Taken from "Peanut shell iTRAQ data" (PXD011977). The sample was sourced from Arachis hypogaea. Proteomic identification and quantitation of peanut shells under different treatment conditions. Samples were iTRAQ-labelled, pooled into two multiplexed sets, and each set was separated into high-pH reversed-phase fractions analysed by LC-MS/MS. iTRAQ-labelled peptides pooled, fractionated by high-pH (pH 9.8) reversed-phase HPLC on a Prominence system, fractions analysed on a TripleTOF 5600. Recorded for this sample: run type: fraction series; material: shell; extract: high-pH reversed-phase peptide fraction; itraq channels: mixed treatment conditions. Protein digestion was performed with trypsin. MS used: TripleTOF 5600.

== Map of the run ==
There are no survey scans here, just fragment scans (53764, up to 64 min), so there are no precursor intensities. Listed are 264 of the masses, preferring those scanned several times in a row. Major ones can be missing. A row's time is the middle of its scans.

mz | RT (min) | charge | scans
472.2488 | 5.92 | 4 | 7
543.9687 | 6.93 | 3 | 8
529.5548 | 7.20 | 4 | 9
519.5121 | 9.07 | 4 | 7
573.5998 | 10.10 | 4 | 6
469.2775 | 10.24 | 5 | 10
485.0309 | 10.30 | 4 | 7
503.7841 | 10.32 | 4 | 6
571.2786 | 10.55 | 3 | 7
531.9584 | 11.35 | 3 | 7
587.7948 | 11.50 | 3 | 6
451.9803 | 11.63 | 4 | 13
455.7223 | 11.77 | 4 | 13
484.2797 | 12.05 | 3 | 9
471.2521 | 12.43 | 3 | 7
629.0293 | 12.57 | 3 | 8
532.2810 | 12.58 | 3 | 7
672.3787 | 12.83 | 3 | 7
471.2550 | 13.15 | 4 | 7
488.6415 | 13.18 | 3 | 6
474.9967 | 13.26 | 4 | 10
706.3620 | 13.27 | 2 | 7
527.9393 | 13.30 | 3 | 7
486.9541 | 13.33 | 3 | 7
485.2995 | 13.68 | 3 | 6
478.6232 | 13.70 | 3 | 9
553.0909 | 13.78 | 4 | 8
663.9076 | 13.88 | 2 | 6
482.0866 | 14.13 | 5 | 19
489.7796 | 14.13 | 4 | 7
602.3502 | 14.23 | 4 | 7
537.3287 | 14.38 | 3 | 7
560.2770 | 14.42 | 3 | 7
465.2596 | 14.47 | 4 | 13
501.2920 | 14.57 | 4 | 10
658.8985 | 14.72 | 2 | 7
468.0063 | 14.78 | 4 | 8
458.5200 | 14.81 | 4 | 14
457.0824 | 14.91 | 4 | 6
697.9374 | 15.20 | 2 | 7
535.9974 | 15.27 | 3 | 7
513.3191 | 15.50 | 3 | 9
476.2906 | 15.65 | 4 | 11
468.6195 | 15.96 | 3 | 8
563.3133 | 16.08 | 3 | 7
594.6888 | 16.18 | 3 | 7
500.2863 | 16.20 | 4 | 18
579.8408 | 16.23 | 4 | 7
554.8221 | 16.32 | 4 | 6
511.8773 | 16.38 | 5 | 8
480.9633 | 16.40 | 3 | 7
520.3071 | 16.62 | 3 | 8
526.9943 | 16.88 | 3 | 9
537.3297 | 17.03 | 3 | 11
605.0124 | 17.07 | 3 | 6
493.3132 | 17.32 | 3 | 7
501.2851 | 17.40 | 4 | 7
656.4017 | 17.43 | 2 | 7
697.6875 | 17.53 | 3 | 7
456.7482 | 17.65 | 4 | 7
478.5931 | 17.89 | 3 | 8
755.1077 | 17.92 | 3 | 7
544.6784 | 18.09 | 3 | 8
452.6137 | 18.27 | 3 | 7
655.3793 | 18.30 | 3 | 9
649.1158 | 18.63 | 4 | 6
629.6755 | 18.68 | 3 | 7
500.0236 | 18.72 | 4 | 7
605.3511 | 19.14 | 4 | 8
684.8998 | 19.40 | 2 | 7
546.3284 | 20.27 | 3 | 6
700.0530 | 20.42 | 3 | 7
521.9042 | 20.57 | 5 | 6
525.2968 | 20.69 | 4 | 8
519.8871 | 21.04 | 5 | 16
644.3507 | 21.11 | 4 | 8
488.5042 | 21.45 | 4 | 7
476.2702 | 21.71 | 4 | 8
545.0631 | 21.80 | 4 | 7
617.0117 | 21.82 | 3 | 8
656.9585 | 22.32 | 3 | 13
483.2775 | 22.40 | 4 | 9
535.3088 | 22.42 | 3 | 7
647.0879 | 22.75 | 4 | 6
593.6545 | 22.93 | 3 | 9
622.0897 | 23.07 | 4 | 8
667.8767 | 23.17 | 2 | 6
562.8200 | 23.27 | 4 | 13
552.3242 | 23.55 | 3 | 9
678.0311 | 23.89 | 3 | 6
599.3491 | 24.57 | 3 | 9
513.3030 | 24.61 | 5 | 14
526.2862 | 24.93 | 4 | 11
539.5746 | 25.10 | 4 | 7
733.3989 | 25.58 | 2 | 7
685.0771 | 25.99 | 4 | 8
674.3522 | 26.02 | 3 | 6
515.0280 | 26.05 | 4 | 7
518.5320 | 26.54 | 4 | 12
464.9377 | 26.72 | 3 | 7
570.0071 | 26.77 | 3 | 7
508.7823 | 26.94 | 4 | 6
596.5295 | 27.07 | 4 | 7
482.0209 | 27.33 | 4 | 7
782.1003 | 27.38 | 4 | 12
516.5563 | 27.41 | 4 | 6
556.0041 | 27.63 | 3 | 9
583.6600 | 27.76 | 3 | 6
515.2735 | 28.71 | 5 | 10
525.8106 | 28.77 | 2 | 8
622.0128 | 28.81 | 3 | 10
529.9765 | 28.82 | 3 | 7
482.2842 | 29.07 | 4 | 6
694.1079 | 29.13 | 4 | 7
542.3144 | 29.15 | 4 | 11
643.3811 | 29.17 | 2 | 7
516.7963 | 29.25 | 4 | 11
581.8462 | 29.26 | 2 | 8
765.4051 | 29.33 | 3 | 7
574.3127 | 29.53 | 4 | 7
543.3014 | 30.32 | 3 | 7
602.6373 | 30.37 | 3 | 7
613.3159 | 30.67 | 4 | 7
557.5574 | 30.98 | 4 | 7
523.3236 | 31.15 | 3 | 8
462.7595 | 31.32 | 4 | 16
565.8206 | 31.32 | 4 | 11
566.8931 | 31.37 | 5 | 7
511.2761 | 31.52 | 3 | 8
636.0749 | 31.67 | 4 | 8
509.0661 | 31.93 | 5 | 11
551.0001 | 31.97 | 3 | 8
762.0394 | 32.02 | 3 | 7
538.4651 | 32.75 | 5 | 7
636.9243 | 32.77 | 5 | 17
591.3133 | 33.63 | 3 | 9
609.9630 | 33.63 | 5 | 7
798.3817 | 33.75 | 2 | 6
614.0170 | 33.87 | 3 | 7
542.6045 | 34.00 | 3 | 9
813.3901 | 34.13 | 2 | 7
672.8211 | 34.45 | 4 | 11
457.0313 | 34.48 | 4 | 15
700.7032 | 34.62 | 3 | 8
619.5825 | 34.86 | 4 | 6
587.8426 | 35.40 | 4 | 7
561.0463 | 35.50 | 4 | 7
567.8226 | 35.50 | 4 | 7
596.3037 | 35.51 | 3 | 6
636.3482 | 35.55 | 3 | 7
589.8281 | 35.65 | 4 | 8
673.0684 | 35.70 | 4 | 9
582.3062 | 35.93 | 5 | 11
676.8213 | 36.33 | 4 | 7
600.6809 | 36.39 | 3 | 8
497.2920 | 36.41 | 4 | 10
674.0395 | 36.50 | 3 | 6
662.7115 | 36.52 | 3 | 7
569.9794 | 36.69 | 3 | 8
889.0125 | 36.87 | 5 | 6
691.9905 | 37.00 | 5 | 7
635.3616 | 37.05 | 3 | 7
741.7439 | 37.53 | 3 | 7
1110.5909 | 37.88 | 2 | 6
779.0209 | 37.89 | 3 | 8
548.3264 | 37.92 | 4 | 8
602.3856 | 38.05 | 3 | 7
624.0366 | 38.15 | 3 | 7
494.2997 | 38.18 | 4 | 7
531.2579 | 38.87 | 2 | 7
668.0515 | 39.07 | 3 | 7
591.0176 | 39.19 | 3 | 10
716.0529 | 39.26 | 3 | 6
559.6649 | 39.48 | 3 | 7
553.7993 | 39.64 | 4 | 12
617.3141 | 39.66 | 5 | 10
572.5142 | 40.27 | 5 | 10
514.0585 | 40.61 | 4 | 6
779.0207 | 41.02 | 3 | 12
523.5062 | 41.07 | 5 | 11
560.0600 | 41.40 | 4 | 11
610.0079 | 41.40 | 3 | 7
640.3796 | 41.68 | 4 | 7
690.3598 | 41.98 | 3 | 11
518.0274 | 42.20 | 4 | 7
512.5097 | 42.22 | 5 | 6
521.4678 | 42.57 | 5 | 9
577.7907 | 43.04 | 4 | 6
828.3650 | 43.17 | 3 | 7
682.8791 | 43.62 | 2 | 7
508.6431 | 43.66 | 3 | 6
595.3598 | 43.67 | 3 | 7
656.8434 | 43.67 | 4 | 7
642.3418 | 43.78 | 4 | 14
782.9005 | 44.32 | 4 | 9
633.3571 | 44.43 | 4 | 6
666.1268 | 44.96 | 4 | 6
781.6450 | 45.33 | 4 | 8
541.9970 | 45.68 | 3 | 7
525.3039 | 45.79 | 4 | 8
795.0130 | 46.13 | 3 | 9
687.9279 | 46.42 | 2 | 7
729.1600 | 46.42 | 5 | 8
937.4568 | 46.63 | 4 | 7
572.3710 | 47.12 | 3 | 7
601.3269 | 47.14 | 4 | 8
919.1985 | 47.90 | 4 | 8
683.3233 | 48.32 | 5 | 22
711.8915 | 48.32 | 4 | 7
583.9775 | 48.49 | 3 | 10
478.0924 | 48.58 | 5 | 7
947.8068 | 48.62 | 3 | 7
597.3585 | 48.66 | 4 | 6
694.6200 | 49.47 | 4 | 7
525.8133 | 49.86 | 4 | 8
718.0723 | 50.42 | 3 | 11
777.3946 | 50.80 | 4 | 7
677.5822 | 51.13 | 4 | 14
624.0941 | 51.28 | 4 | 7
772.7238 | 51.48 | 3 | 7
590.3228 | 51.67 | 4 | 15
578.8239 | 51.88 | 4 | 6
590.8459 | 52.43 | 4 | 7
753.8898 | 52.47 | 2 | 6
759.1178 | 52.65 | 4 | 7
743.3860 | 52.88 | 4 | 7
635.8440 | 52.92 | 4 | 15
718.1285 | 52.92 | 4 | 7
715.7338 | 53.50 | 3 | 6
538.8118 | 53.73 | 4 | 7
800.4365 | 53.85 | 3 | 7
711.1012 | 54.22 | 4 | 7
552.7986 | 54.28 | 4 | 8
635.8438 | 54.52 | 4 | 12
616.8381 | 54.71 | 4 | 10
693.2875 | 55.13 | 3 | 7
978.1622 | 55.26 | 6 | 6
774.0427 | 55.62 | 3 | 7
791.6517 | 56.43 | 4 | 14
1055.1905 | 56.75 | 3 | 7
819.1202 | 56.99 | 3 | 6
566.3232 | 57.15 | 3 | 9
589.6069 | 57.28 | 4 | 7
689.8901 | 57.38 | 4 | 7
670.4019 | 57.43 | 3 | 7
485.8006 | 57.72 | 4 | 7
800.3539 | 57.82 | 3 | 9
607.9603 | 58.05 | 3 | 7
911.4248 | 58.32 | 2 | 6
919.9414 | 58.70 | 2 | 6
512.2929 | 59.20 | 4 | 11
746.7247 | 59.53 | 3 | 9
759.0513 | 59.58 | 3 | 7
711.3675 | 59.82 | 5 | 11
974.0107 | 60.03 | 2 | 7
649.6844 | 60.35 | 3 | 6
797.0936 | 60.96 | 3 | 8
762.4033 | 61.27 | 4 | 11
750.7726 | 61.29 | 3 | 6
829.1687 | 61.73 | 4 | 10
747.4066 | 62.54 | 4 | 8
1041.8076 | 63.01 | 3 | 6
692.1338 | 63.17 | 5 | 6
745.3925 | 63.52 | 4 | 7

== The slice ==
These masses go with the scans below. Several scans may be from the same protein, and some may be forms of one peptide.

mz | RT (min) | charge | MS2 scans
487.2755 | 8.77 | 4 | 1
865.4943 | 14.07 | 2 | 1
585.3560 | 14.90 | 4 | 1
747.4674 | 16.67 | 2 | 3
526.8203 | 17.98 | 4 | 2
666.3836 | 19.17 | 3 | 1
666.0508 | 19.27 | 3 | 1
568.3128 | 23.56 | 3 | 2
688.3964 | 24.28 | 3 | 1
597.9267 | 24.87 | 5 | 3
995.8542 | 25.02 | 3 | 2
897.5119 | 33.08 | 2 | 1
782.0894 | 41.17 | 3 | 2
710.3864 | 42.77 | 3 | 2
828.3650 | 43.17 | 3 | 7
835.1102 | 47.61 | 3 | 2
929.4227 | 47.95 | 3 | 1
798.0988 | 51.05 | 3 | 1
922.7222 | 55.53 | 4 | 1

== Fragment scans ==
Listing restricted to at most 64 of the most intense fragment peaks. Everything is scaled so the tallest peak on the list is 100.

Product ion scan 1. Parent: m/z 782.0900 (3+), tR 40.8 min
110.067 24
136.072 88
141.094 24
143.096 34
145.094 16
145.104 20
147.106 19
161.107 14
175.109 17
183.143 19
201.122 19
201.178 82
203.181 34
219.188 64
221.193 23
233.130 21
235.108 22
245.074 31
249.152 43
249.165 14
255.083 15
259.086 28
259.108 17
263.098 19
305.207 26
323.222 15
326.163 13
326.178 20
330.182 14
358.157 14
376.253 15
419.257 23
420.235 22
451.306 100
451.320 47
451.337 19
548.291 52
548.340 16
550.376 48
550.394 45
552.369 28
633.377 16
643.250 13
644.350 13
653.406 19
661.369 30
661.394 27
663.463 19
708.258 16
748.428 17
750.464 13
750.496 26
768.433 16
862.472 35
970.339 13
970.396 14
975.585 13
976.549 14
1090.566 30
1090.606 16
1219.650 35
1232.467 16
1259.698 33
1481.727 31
Labelled peaks: 451.320 y1, 550.394 y2, 663.463 y3, 750.496 y4, 419.257 b1, 548.291 b2, 661.394 b3, 748.428 b4, 862.472 b5, 1090.566 b7, 1481.727 b10, 644.350 b3-NH3, 633.377 a3
Proposed sequence: [+304.2054]-NEISNIDEFDISIVK[+304.2054] (almost certain)

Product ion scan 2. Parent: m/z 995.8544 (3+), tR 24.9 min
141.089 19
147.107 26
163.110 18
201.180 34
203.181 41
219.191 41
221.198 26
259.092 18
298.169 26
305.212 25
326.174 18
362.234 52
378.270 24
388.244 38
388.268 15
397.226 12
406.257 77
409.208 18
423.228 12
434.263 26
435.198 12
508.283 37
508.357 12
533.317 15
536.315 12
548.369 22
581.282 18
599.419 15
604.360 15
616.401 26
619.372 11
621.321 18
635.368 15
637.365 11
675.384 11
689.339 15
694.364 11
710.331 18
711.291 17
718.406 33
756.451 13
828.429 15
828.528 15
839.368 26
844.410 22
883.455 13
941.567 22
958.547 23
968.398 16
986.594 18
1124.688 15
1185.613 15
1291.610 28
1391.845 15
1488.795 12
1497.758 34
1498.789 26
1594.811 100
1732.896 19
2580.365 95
Labelled peaks: 581.282 y4, 839.368 y6, 968.398 y7, 1497.758 y9, 1594.811 y10, 1185.613 y17++, 2580.365 y19, 406.257 b1, 616.401 b3, 941.567 b6, 1391.845 b10, 435.198 y3-NH3, 378.270 a1, 326.174 int. LPD, 423.228 int. PLPD, 536.315 int. PLPDI, 305.212 whole tag
Proposed sequence: [+304.2054]-TPLPDIVTIHPPK[+304.2054]EEEEYNR (highly likely)

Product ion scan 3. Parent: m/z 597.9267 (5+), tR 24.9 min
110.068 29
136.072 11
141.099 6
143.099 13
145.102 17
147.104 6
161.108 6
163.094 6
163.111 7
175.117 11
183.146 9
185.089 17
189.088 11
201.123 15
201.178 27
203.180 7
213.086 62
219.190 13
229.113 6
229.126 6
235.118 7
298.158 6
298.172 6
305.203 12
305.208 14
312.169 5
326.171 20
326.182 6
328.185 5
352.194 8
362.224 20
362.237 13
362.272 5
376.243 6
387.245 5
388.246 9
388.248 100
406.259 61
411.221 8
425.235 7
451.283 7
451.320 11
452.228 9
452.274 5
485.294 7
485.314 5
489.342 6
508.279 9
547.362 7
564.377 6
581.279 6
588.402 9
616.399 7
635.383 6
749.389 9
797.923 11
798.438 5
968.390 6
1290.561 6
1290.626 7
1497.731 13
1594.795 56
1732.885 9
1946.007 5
The same neutral mass as scan 2, at another charge and at about the same time. Recurring here: that scan's b1, b3, y4, y7, y9 and y10.
Labelled peaks: 175.117 y1, 452.228 y3, 581.279 y4, 968.390 y7, 1497.731 y9, 749.389 y9++, 1594.795 y10, 1946.007 y13, 406.259 b1, 616.399 b3, 485.294 b2-H2O, 588.402 a3, 326.171 int. LPD, 328.185 int. DIV
Proposed sequence: [+304.2054]-TPLPDIVTIHPPK[+304.2054]EEEEYNR (highly likely)

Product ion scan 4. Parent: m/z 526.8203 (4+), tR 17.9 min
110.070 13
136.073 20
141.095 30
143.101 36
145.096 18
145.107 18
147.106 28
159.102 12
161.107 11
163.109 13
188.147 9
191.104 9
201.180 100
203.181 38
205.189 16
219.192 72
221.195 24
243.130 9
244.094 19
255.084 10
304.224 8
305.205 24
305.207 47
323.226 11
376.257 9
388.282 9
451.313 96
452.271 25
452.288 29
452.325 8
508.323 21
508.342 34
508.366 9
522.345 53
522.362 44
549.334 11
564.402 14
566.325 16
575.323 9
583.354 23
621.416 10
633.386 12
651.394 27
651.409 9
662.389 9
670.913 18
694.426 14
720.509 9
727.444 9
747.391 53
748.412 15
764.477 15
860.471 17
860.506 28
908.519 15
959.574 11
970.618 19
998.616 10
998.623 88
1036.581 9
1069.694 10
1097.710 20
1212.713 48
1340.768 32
Labelled peaks: 451.313 y1, 522.362 y2, 651.394 y3, 764.477 y4, 452.288 b1, 566.325 b2, 998.623 b3, 1097.710 b4, 1212.713 b5, 1340.768 b6, 727.444 b7++, 633.386 y3-H2O, 662.389 b6-NH3++, 970.618 a3, 1069.694 a4
Proposed sequence: [+304.2054]-FNK[+304.2054]VDQLEAK[+304.2054] (almost certain)

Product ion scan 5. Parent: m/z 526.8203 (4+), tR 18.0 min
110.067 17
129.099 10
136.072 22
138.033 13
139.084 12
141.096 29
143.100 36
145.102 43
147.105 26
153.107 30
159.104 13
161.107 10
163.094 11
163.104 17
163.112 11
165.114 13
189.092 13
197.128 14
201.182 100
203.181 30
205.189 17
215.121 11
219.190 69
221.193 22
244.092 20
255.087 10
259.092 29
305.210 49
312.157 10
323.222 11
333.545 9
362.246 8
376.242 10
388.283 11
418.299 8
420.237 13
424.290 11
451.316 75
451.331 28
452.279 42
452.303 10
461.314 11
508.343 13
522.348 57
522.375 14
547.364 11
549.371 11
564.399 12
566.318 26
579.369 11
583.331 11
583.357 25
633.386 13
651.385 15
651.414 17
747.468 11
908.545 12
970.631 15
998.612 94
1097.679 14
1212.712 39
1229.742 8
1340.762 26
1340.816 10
The same precursor as scan 4 and at about the same time. Shared peaks include that scan's b1, b2, b3, b5, b6, y1 and y3.
Labelled peaks: 451.316 y1, 522.348 y2, 651.385 y3, 452.279 b1, 566.318 b2, 998.612 b3, 1097.679 b4, 1212.712 b5, 1340.762 b6, 633.386 y3-H2O, 305.210 whole tag
Proposed sequence: [+304.2054]-FNK[+304.2054]VDQLEAK[+304.2054] (almost certain)

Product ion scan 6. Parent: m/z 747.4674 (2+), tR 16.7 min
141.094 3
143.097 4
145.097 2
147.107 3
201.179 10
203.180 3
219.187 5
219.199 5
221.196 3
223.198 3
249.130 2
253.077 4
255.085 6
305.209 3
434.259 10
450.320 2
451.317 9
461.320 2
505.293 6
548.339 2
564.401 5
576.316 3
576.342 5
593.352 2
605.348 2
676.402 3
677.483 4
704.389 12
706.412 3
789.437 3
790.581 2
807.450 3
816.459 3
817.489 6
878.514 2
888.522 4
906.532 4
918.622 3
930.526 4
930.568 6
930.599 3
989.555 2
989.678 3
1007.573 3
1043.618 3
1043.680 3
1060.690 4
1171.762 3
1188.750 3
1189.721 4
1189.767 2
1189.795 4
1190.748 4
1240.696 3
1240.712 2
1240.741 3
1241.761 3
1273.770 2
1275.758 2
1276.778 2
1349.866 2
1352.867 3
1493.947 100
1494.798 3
Labelled peaks: 451.317 y1, 564.401 y2, 677.483 y3, 790.581 y4, 918.622 y5, 989.678 y6, 1060.690 y7, 434.259 b1, 505.293 b2, 704.389 b4, 930.568 b6, 1043.680 y7-NH3, 548.339 a3, 1493.947 prec
Proposed sequence: [+304.2054]-EAAQIIIK[+304.2054] (almost certain)

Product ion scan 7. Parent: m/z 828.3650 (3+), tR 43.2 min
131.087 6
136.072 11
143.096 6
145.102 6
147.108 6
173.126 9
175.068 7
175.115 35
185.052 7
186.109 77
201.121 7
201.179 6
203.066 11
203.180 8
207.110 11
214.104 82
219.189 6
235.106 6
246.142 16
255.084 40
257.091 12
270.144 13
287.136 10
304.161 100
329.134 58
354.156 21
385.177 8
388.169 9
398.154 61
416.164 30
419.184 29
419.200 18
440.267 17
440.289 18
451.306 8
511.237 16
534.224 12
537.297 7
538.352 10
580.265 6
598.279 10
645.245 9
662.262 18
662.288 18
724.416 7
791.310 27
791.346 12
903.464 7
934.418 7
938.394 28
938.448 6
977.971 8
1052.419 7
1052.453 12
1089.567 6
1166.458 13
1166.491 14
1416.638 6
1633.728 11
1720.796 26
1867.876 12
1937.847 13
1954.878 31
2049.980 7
Labelled peaks: nothing assigned
Proposed sequence: unassigned

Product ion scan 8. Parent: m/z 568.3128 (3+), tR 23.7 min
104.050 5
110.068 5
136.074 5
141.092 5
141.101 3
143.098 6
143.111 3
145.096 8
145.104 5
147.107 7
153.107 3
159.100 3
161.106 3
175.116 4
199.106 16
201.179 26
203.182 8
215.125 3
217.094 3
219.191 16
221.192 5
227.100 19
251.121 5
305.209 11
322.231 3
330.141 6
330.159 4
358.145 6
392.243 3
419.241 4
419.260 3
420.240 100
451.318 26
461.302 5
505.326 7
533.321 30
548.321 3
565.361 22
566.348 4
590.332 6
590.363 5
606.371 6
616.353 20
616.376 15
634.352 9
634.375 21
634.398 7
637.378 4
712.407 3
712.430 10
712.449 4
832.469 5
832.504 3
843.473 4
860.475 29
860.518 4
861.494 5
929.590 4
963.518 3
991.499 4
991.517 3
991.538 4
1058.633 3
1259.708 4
Labelled peaks: 451.318 y1, 565.361 y2, 712.430 y3, 843.473 y4, 420.240 b1, 533.321 b2, 634.375 b3, 860.475 b5, 991.499 b6, 616.353 b3-H2O, 392.243 a1, 505.326 a2, 606.371 a3, 832.469 a5, 963.518 a6, 199.106 int. TP, 358.145 int. PEM, 104.050 immonium M
Proposed sequence: [+304.2054]-DITPEMFNK[+304.2054] (almost certain)

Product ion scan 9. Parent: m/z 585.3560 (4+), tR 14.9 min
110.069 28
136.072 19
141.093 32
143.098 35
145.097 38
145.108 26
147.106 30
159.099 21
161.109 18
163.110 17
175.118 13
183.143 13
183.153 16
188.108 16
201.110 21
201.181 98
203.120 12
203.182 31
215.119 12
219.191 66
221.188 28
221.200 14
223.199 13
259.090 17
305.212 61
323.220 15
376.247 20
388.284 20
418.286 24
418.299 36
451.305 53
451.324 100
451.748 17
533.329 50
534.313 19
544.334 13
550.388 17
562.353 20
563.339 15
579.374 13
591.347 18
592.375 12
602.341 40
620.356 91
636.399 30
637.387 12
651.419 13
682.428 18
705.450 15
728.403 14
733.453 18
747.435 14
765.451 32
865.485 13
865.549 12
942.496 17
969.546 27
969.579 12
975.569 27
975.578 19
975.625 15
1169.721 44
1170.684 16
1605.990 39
Labelled peaks: 451.324 y1, 579.374 y2, 636.399 y3, 765.451 y4, 975.578 y6, 1605.990 y9, 418.299 b1, 533.329 b2, 620.356 b3, 733.453 b4, 682.428 b7++, 562.353 y2-NH3, 747.435 y4-H2O, 602.341 b3-H2O, 592.375 a3, 705.450 a4, 1169.721 prec++, 305.212 whole tag
Proposed sequence: [+304.2054]-IN[+0.9840]SIPTK[+304.2054]PIEGQK[+304.2054] (almost certain)

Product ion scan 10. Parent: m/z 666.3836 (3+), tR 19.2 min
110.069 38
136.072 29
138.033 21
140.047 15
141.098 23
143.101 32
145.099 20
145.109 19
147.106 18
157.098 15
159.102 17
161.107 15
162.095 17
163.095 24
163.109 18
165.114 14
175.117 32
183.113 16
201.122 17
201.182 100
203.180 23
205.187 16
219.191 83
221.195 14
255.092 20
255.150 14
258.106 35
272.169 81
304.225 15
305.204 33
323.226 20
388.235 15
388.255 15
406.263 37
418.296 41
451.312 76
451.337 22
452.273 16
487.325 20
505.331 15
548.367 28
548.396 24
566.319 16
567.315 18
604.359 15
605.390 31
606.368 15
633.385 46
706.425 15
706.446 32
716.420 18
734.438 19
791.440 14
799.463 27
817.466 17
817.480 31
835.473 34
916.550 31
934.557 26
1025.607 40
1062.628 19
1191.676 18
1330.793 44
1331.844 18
Labelled peaks: 451.312 y1, 548.367 y2, 605.390 y3, 706.446 y4, 406.263 b1, 505.331 b2, 633.385 b3, 734.438 b4, 835.473 b5, 934.557 b6, 1062.628 b7, 1191.676 b8, 487.325 b2-H2O, 716.420 b4-H2O, 817.466 b5-H2O, 916.550 b6-H2O
Proposed sequence: [+304.2054]-TVQTTVQEVTGPK[+304.2054] via the M+1 peak (almost certain)

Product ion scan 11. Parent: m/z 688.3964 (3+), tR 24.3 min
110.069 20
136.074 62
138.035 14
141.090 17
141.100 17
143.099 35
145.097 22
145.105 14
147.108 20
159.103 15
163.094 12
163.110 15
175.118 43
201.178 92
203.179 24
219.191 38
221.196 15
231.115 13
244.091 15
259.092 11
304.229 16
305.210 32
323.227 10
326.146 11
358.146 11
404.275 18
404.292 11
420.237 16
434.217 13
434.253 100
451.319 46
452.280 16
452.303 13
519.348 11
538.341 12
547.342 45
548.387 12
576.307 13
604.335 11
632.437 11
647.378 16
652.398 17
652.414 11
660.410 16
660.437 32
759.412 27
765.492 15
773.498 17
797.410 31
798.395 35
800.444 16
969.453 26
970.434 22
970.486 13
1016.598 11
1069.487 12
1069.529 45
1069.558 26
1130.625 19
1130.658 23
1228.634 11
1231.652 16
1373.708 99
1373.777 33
Labelled peaks: 451.319 y1, 538.341 y2, 652.398 y3, 765.492 y4, 434.253 b1, 547.342 b2, 773.498 b4, 1016.598 b7, 1130.625 b8, 519.348 a2, 632.437 a3
Proposed sequence: [+304.2054]-ELIIGGENPALNSK[+304.2054] (almost certain)

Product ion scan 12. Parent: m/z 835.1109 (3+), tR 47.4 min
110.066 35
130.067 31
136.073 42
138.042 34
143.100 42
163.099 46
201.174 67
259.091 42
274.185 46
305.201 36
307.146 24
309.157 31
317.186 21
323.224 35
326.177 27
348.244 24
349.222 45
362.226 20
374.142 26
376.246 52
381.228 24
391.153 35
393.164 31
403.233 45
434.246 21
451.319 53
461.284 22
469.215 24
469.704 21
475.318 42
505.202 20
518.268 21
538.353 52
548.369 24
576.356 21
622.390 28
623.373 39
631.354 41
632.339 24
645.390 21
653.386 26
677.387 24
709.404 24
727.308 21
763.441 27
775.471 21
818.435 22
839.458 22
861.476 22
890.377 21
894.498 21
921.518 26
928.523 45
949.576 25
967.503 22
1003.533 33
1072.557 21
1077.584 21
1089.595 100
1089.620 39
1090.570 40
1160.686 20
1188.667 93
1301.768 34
Labelled peaks: nothing assigned
Proposed sequence: unidentified

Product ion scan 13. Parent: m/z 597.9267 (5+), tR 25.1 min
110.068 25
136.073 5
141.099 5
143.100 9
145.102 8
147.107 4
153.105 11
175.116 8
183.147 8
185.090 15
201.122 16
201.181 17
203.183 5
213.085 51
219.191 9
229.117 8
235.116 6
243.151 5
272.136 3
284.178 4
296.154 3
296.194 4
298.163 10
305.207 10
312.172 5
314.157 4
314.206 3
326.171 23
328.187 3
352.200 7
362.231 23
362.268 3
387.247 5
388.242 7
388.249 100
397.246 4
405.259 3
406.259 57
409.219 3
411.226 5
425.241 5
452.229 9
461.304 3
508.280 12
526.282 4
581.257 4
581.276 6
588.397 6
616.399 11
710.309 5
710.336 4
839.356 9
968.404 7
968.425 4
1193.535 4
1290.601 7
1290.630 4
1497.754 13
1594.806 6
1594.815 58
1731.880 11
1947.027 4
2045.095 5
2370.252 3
Same precursor as scan 3 and at about the same time. Recurring here: that scan's b1, b3, y1, y3, y4, y7, y9 and y10.
Labelled peaks: 175.116 y1, 452.229 y3, 581.276 y4, 710.309 y5, 839.356 y6, 968.404 y7, 1497.754 y9, 1594.806 y10, 1731.880 y11, 2045.095 y14, 2370.252 y17, 406.259 b1, 616.399 b3, 272.136 y2-NH3, 588.397 a3, 314.206 int. IVT, 326.171 int. LPD, 328.187 int. DIV, 352.200 int. TIH, 425.241 int. PDIV
Proposed sequence: [+304.2054]-TPLPDIVTIHPPK[+304.2054]EEEEYNR (almost certain)

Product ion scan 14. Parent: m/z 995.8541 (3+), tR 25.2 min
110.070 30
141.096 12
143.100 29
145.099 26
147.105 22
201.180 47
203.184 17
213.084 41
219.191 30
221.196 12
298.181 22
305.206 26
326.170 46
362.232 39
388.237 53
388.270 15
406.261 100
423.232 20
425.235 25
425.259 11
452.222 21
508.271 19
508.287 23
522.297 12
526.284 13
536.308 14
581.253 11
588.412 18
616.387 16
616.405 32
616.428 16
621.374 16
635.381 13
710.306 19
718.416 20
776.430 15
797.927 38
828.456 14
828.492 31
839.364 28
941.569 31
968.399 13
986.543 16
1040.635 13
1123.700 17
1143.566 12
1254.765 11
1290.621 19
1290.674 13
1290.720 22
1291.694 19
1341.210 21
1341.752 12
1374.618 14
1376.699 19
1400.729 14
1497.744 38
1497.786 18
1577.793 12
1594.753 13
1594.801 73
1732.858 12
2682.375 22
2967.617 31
The same precursor as scan 2 and at about the same time. Shared peaks include scan 2's b1, b3, b6, y6, y7, y9 and y10.
Labelled peaks: 452.222 y3, 710.306 y5, 839.364 y6, 968.399 y7, 1497.744 y9, 1594.801 y10, 1290.674 y19++, 406.261 b1, 616.405 b3, 828.492 b5, 941.569 b6, 1040.635 b7, 1254.765 b9, 1577.793 y10-NH3, 588.412 a3, 326.170 int. LPD, 536.308 int. PLPDI, 635.381 int. PLPDIV, 110.070 immonium H
Proposed sequence: [+304.2054]-TPLPDIVTIHPPK[+304.2054]EEEEYNR (almost certain)

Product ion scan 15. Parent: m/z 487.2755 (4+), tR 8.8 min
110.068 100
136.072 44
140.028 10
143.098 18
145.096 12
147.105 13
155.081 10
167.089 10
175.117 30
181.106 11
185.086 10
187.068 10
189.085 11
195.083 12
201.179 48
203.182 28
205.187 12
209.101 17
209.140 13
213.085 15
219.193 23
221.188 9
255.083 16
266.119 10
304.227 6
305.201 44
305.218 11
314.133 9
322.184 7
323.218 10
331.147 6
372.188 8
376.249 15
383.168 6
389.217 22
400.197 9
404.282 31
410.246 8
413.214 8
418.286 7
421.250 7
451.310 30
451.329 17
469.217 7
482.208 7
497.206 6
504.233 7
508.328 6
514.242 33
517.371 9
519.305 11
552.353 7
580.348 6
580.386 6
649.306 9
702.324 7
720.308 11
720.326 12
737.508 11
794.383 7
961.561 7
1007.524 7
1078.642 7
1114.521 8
Labelled peaks: nothing assigned
Proposed sequence: not identified

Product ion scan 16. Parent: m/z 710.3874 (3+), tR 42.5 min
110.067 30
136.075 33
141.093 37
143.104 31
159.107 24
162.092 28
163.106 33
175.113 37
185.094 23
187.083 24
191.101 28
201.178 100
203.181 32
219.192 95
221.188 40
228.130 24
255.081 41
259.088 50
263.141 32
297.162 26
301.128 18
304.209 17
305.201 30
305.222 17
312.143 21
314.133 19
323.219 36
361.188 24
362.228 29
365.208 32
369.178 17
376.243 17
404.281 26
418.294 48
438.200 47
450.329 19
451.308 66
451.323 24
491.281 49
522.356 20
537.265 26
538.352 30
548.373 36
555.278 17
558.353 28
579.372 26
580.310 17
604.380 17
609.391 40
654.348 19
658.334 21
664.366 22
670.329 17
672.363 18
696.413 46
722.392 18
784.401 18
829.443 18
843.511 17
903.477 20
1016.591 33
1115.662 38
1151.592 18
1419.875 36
Labelled peaks: nothing assigned
Proposed sequence: unassigned

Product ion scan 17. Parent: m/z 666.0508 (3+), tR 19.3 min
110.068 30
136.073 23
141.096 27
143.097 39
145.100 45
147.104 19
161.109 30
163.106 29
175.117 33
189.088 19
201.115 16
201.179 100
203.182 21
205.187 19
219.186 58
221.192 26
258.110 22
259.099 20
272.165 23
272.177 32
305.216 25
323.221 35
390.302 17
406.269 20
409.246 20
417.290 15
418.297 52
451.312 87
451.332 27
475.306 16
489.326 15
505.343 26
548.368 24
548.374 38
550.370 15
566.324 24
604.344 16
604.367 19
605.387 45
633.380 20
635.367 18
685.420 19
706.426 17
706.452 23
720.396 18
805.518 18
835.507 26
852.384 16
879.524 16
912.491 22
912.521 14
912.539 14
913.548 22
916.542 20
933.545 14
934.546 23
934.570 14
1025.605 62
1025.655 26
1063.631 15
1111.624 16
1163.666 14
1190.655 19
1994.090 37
Labelled peaks: 451.312 y1, 548.374 y2, 605.387 y3, 706.452 y4, 805.518 y5, 633.380 b3, 934.546 b6, 916.542 b6-H2O
Proposed sequence: [+304.2054]-TVQTTVQEVTGPK[+304.2054] (almost certain)

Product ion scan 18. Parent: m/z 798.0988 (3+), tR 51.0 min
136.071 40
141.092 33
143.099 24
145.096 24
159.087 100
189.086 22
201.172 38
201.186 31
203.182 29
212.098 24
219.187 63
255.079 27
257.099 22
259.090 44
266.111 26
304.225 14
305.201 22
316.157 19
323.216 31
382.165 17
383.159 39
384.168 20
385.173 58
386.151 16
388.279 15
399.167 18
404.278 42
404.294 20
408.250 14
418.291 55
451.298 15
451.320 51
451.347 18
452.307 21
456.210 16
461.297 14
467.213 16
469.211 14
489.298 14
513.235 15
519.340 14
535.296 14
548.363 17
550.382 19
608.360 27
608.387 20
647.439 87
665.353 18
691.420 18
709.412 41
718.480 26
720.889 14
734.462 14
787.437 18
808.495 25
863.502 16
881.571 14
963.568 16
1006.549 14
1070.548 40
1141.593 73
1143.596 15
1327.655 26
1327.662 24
Labelled peaks: 451.320 y1, 550.382 y2, 647.439 y3, 718.480 y4, 404.278 b1, 461.297 b2, 608.360 b3, 709.412 b4, 808.495 b5, 1070.548 b7, 1141.593 b8, 1327.662 b9, 691.420 b4-H2O, 1006.549 b7-CH4SO
Proposed sequence: [+304.2054]-VGFTVM[+15.9949]DAWLAYAPVK[+304.2054] (almost certain)

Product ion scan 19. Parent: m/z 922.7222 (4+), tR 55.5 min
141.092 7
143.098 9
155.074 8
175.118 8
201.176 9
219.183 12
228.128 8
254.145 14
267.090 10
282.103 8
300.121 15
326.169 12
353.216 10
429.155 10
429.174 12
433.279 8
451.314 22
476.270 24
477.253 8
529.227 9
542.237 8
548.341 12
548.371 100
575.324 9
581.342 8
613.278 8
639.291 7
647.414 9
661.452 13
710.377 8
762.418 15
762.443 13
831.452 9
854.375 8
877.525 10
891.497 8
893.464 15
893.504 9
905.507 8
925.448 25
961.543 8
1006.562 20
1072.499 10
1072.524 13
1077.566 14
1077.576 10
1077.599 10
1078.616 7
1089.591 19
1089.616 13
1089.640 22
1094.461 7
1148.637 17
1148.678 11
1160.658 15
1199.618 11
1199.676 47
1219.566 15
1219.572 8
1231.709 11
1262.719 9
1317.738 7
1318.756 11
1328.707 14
Labelled peaks: 175.118 y1, 476.270 y4, 575.324 y5, 831.452 y7, 1199.676 y11, 1328.707 y12, 433.279 b1, 647.414 b3, 762.418 b4, 893.464 b5, 1006.562 b6, 1077.599 b7, 1148.637 b8, 1318.756 b10
Proposed sequence: [+304.2054]-QTIDMLAALGM[+15.9949]SDIPGVVQVEPTAVQQVPFGR (highly likely)

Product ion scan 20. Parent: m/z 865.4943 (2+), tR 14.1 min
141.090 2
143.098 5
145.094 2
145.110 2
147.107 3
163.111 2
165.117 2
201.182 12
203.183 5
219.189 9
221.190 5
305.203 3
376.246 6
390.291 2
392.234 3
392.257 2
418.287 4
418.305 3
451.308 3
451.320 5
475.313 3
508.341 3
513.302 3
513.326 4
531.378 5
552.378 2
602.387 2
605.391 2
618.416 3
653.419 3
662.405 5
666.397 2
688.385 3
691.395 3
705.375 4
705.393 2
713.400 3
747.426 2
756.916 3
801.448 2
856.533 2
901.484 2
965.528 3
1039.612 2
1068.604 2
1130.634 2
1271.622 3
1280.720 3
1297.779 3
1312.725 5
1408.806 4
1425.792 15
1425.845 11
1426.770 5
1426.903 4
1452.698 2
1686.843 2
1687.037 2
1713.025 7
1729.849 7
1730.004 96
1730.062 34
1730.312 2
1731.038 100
Labelled peaks: 451.320 y1, 605.391 y3, 662.405 y4, 1039.612 y7, 691.395 b4, 1068.604 b7, 1730.004 prec
Proposed sequence: [+304.2054]-TEGVTLYGGPK[+304.2054] (highly likely)

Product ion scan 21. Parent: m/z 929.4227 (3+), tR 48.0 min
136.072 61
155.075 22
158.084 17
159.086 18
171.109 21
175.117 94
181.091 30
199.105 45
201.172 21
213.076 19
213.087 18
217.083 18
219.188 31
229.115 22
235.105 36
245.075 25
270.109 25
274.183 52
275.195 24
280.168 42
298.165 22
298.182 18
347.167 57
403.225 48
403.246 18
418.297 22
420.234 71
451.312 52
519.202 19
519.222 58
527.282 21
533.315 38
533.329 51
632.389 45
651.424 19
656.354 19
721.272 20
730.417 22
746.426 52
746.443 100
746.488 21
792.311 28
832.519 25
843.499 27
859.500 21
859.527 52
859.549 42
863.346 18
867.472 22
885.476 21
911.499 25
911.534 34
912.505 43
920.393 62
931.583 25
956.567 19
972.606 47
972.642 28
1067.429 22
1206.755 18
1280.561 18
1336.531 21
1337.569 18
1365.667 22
Labelled peaks: 175.117 y1, 347.167 y3, 519.222 y5, 721.272 y7, 792.311 y8, 863.346 y9, 1067.429 y11, 1336.531 y14, 420.234 b1, 533.329 b2, 632.389 b3, 746.443 b4, 859.527 b5, 972.606 b6, 270.109 int. N[+0.9840]GP
Proposed sequence: [+304.2054]-DLVNILYAEN[+0.9840]GPDFGAASDGDGN[+0.9840]R (highly likely); else [+304.2054]-DLVNILYAENGPDFGAASDGDGN[+0.9840]R via the M+1 peak (less likely)

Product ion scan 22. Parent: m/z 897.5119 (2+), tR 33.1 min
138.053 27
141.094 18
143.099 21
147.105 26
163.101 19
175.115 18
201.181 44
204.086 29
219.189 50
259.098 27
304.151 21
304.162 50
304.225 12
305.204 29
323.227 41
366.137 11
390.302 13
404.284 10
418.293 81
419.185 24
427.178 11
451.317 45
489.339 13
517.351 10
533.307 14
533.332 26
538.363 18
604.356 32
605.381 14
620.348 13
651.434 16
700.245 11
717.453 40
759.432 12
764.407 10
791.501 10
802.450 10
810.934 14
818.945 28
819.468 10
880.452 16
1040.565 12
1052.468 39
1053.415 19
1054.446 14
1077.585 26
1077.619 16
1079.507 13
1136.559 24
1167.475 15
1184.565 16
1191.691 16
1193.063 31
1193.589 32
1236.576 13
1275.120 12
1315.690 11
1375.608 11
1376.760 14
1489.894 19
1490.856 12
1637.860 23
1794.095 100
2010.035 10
Labelled peaks: 451.317 y1, 651.434 y3, 1077.619 y7, 1376.760 y10, 418.293 b1, 489.339 b2, 604.356 b3, 717.453 b4, 390.302 a1
Proposed sequence: [+304.2054]-IADIPDVDLSK[+304.2054] (almost certain)

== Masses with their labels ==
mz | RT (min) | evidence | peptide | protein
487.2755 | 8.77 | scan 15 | no label | -
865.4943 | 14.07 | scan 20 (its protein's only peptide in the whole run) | [+304.2054]-TEGVTLYGGPK[+304.2054] | Delta-1-pyrroline-5-carboxylate synthase (A0A445DQM8) (rests on one peptide)
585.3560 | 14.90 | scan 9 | [+304.2054]-IN[+0.9840]SIPTK[+304.2054]PIEGQK[+304.2054] | phosphoglucomutase (alpha-D-glucose-1,6-bisphosphate-dependent) (A0A6B9VF09)
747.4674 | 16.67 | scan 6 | [+304.2054]-EAAQIIIK[+304.2054] | phosphoglucomutase (alpha-D-glucose-1,6-bisphosphate-dependent) (A0A6B9VF09)
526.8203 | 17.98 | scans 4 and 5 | [+304.2054]-FNK[+304.2054]VDQLEAK[+304.2054] | UTP-monosaccharide-1-phosphate uridylyltransferase (A0A445BST8)
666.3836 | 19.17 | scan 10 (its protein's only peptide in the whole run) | [+304.2054]-TVQTTVQEVTGPK[+304.2054] via the M+1 peak | Protein kinase domain-containing protein (A0A445B3Z7) (rests on one peptide)
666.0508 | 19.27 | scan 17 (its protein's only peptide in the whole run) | [+304.2054]-TVQTTVQEVTGPK[+304.2054] | Protein kinase domain-containing protein (A0A445B3Z7) (rests on one peptide)
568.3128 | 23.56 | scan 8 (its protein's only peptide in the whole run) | [+304.2054]-DITPEMFNK[+304.2054] | MSP domain-containing protein (A0A445ALD8) (rests on one peptide)
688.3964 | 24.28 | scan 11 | [+304.2054]-ELIIGGENPALNSK[+304.2054] | 4-hydroxy-tetrahydrodipicolinate synthase (A0A444ZLG2)
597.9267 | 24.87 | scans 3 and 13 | [+304.2054]-TPLPDIVTIHPPK[+304.2054]EEEEYNR | 40S ribosomal protein S3 (A0A0A6ZDX8)
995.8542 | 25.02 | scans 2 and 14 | [+304.2054]-TPLPDIVTIHPPK[+304.2054]EEEEYNR | 40S ribosomal protein S3 (A0A0A6ZDX8)
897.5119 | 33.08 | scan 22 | [+304.2054]-IADIPDVDLSK[+304.2054] | phosphoglucomutase (alpha-D-glucose-1,6-bisphosphate-dependent) (A0A6B9VF09)
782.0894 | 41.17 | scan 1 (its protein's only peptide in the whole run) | [+304.2054]-NEISNIDEFDISIVK[+304.2054] | Protein TRIGALACTOSYLDIACYLGLYCEROL 4 (A0A444XHJ4) (rests on one peptide)
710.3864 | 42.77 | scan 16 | no label | -
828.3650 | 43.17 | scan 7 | no label | -
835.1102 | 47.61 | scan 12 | no label | -
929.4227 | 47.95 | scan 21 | [+304.2054]-DLVNILYAEN[+0.9840]GPDFGAASDGDGN[+0.9840]R | a variant or close relative of phosphoglucomutase (alpha-D-glucose-1,6-bisphosphate-dependent) (A0A6B9VF09)
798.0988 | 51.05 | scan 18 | [+304.2054]-VGFTVM[+15.9949]DAWLAYAPVK[+304.2054] | UTP-monosaccharide-1-phosphate uridylyltransferase (A0A445BST8)
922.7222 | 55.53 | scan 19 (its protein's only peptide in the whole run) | [+304.2054]-QTIDMLAALGM[+15.9949]SDIPGVVQVEPTAVQQVPFGR | 40S ribosomal protein (A0A445E7X0) (rests on one peptide)

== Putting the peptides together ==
- Scans 4, 5 and 18: 2 peptides of UTP-monosaccharide-1-phosphate uridylyltransferase (Ahy_A08g038181, A0A445BST8). These scans cover residues 415-430 and 580-589 of its 612 residues.
- Scans 6, 9, 21 and 22: 4 peptides of phosphoglucomutase (alpha-D-glucose-1,6-bisphosphate-dependent) (DS421_19g675230, A0A6B9VF09) or of its close relatives.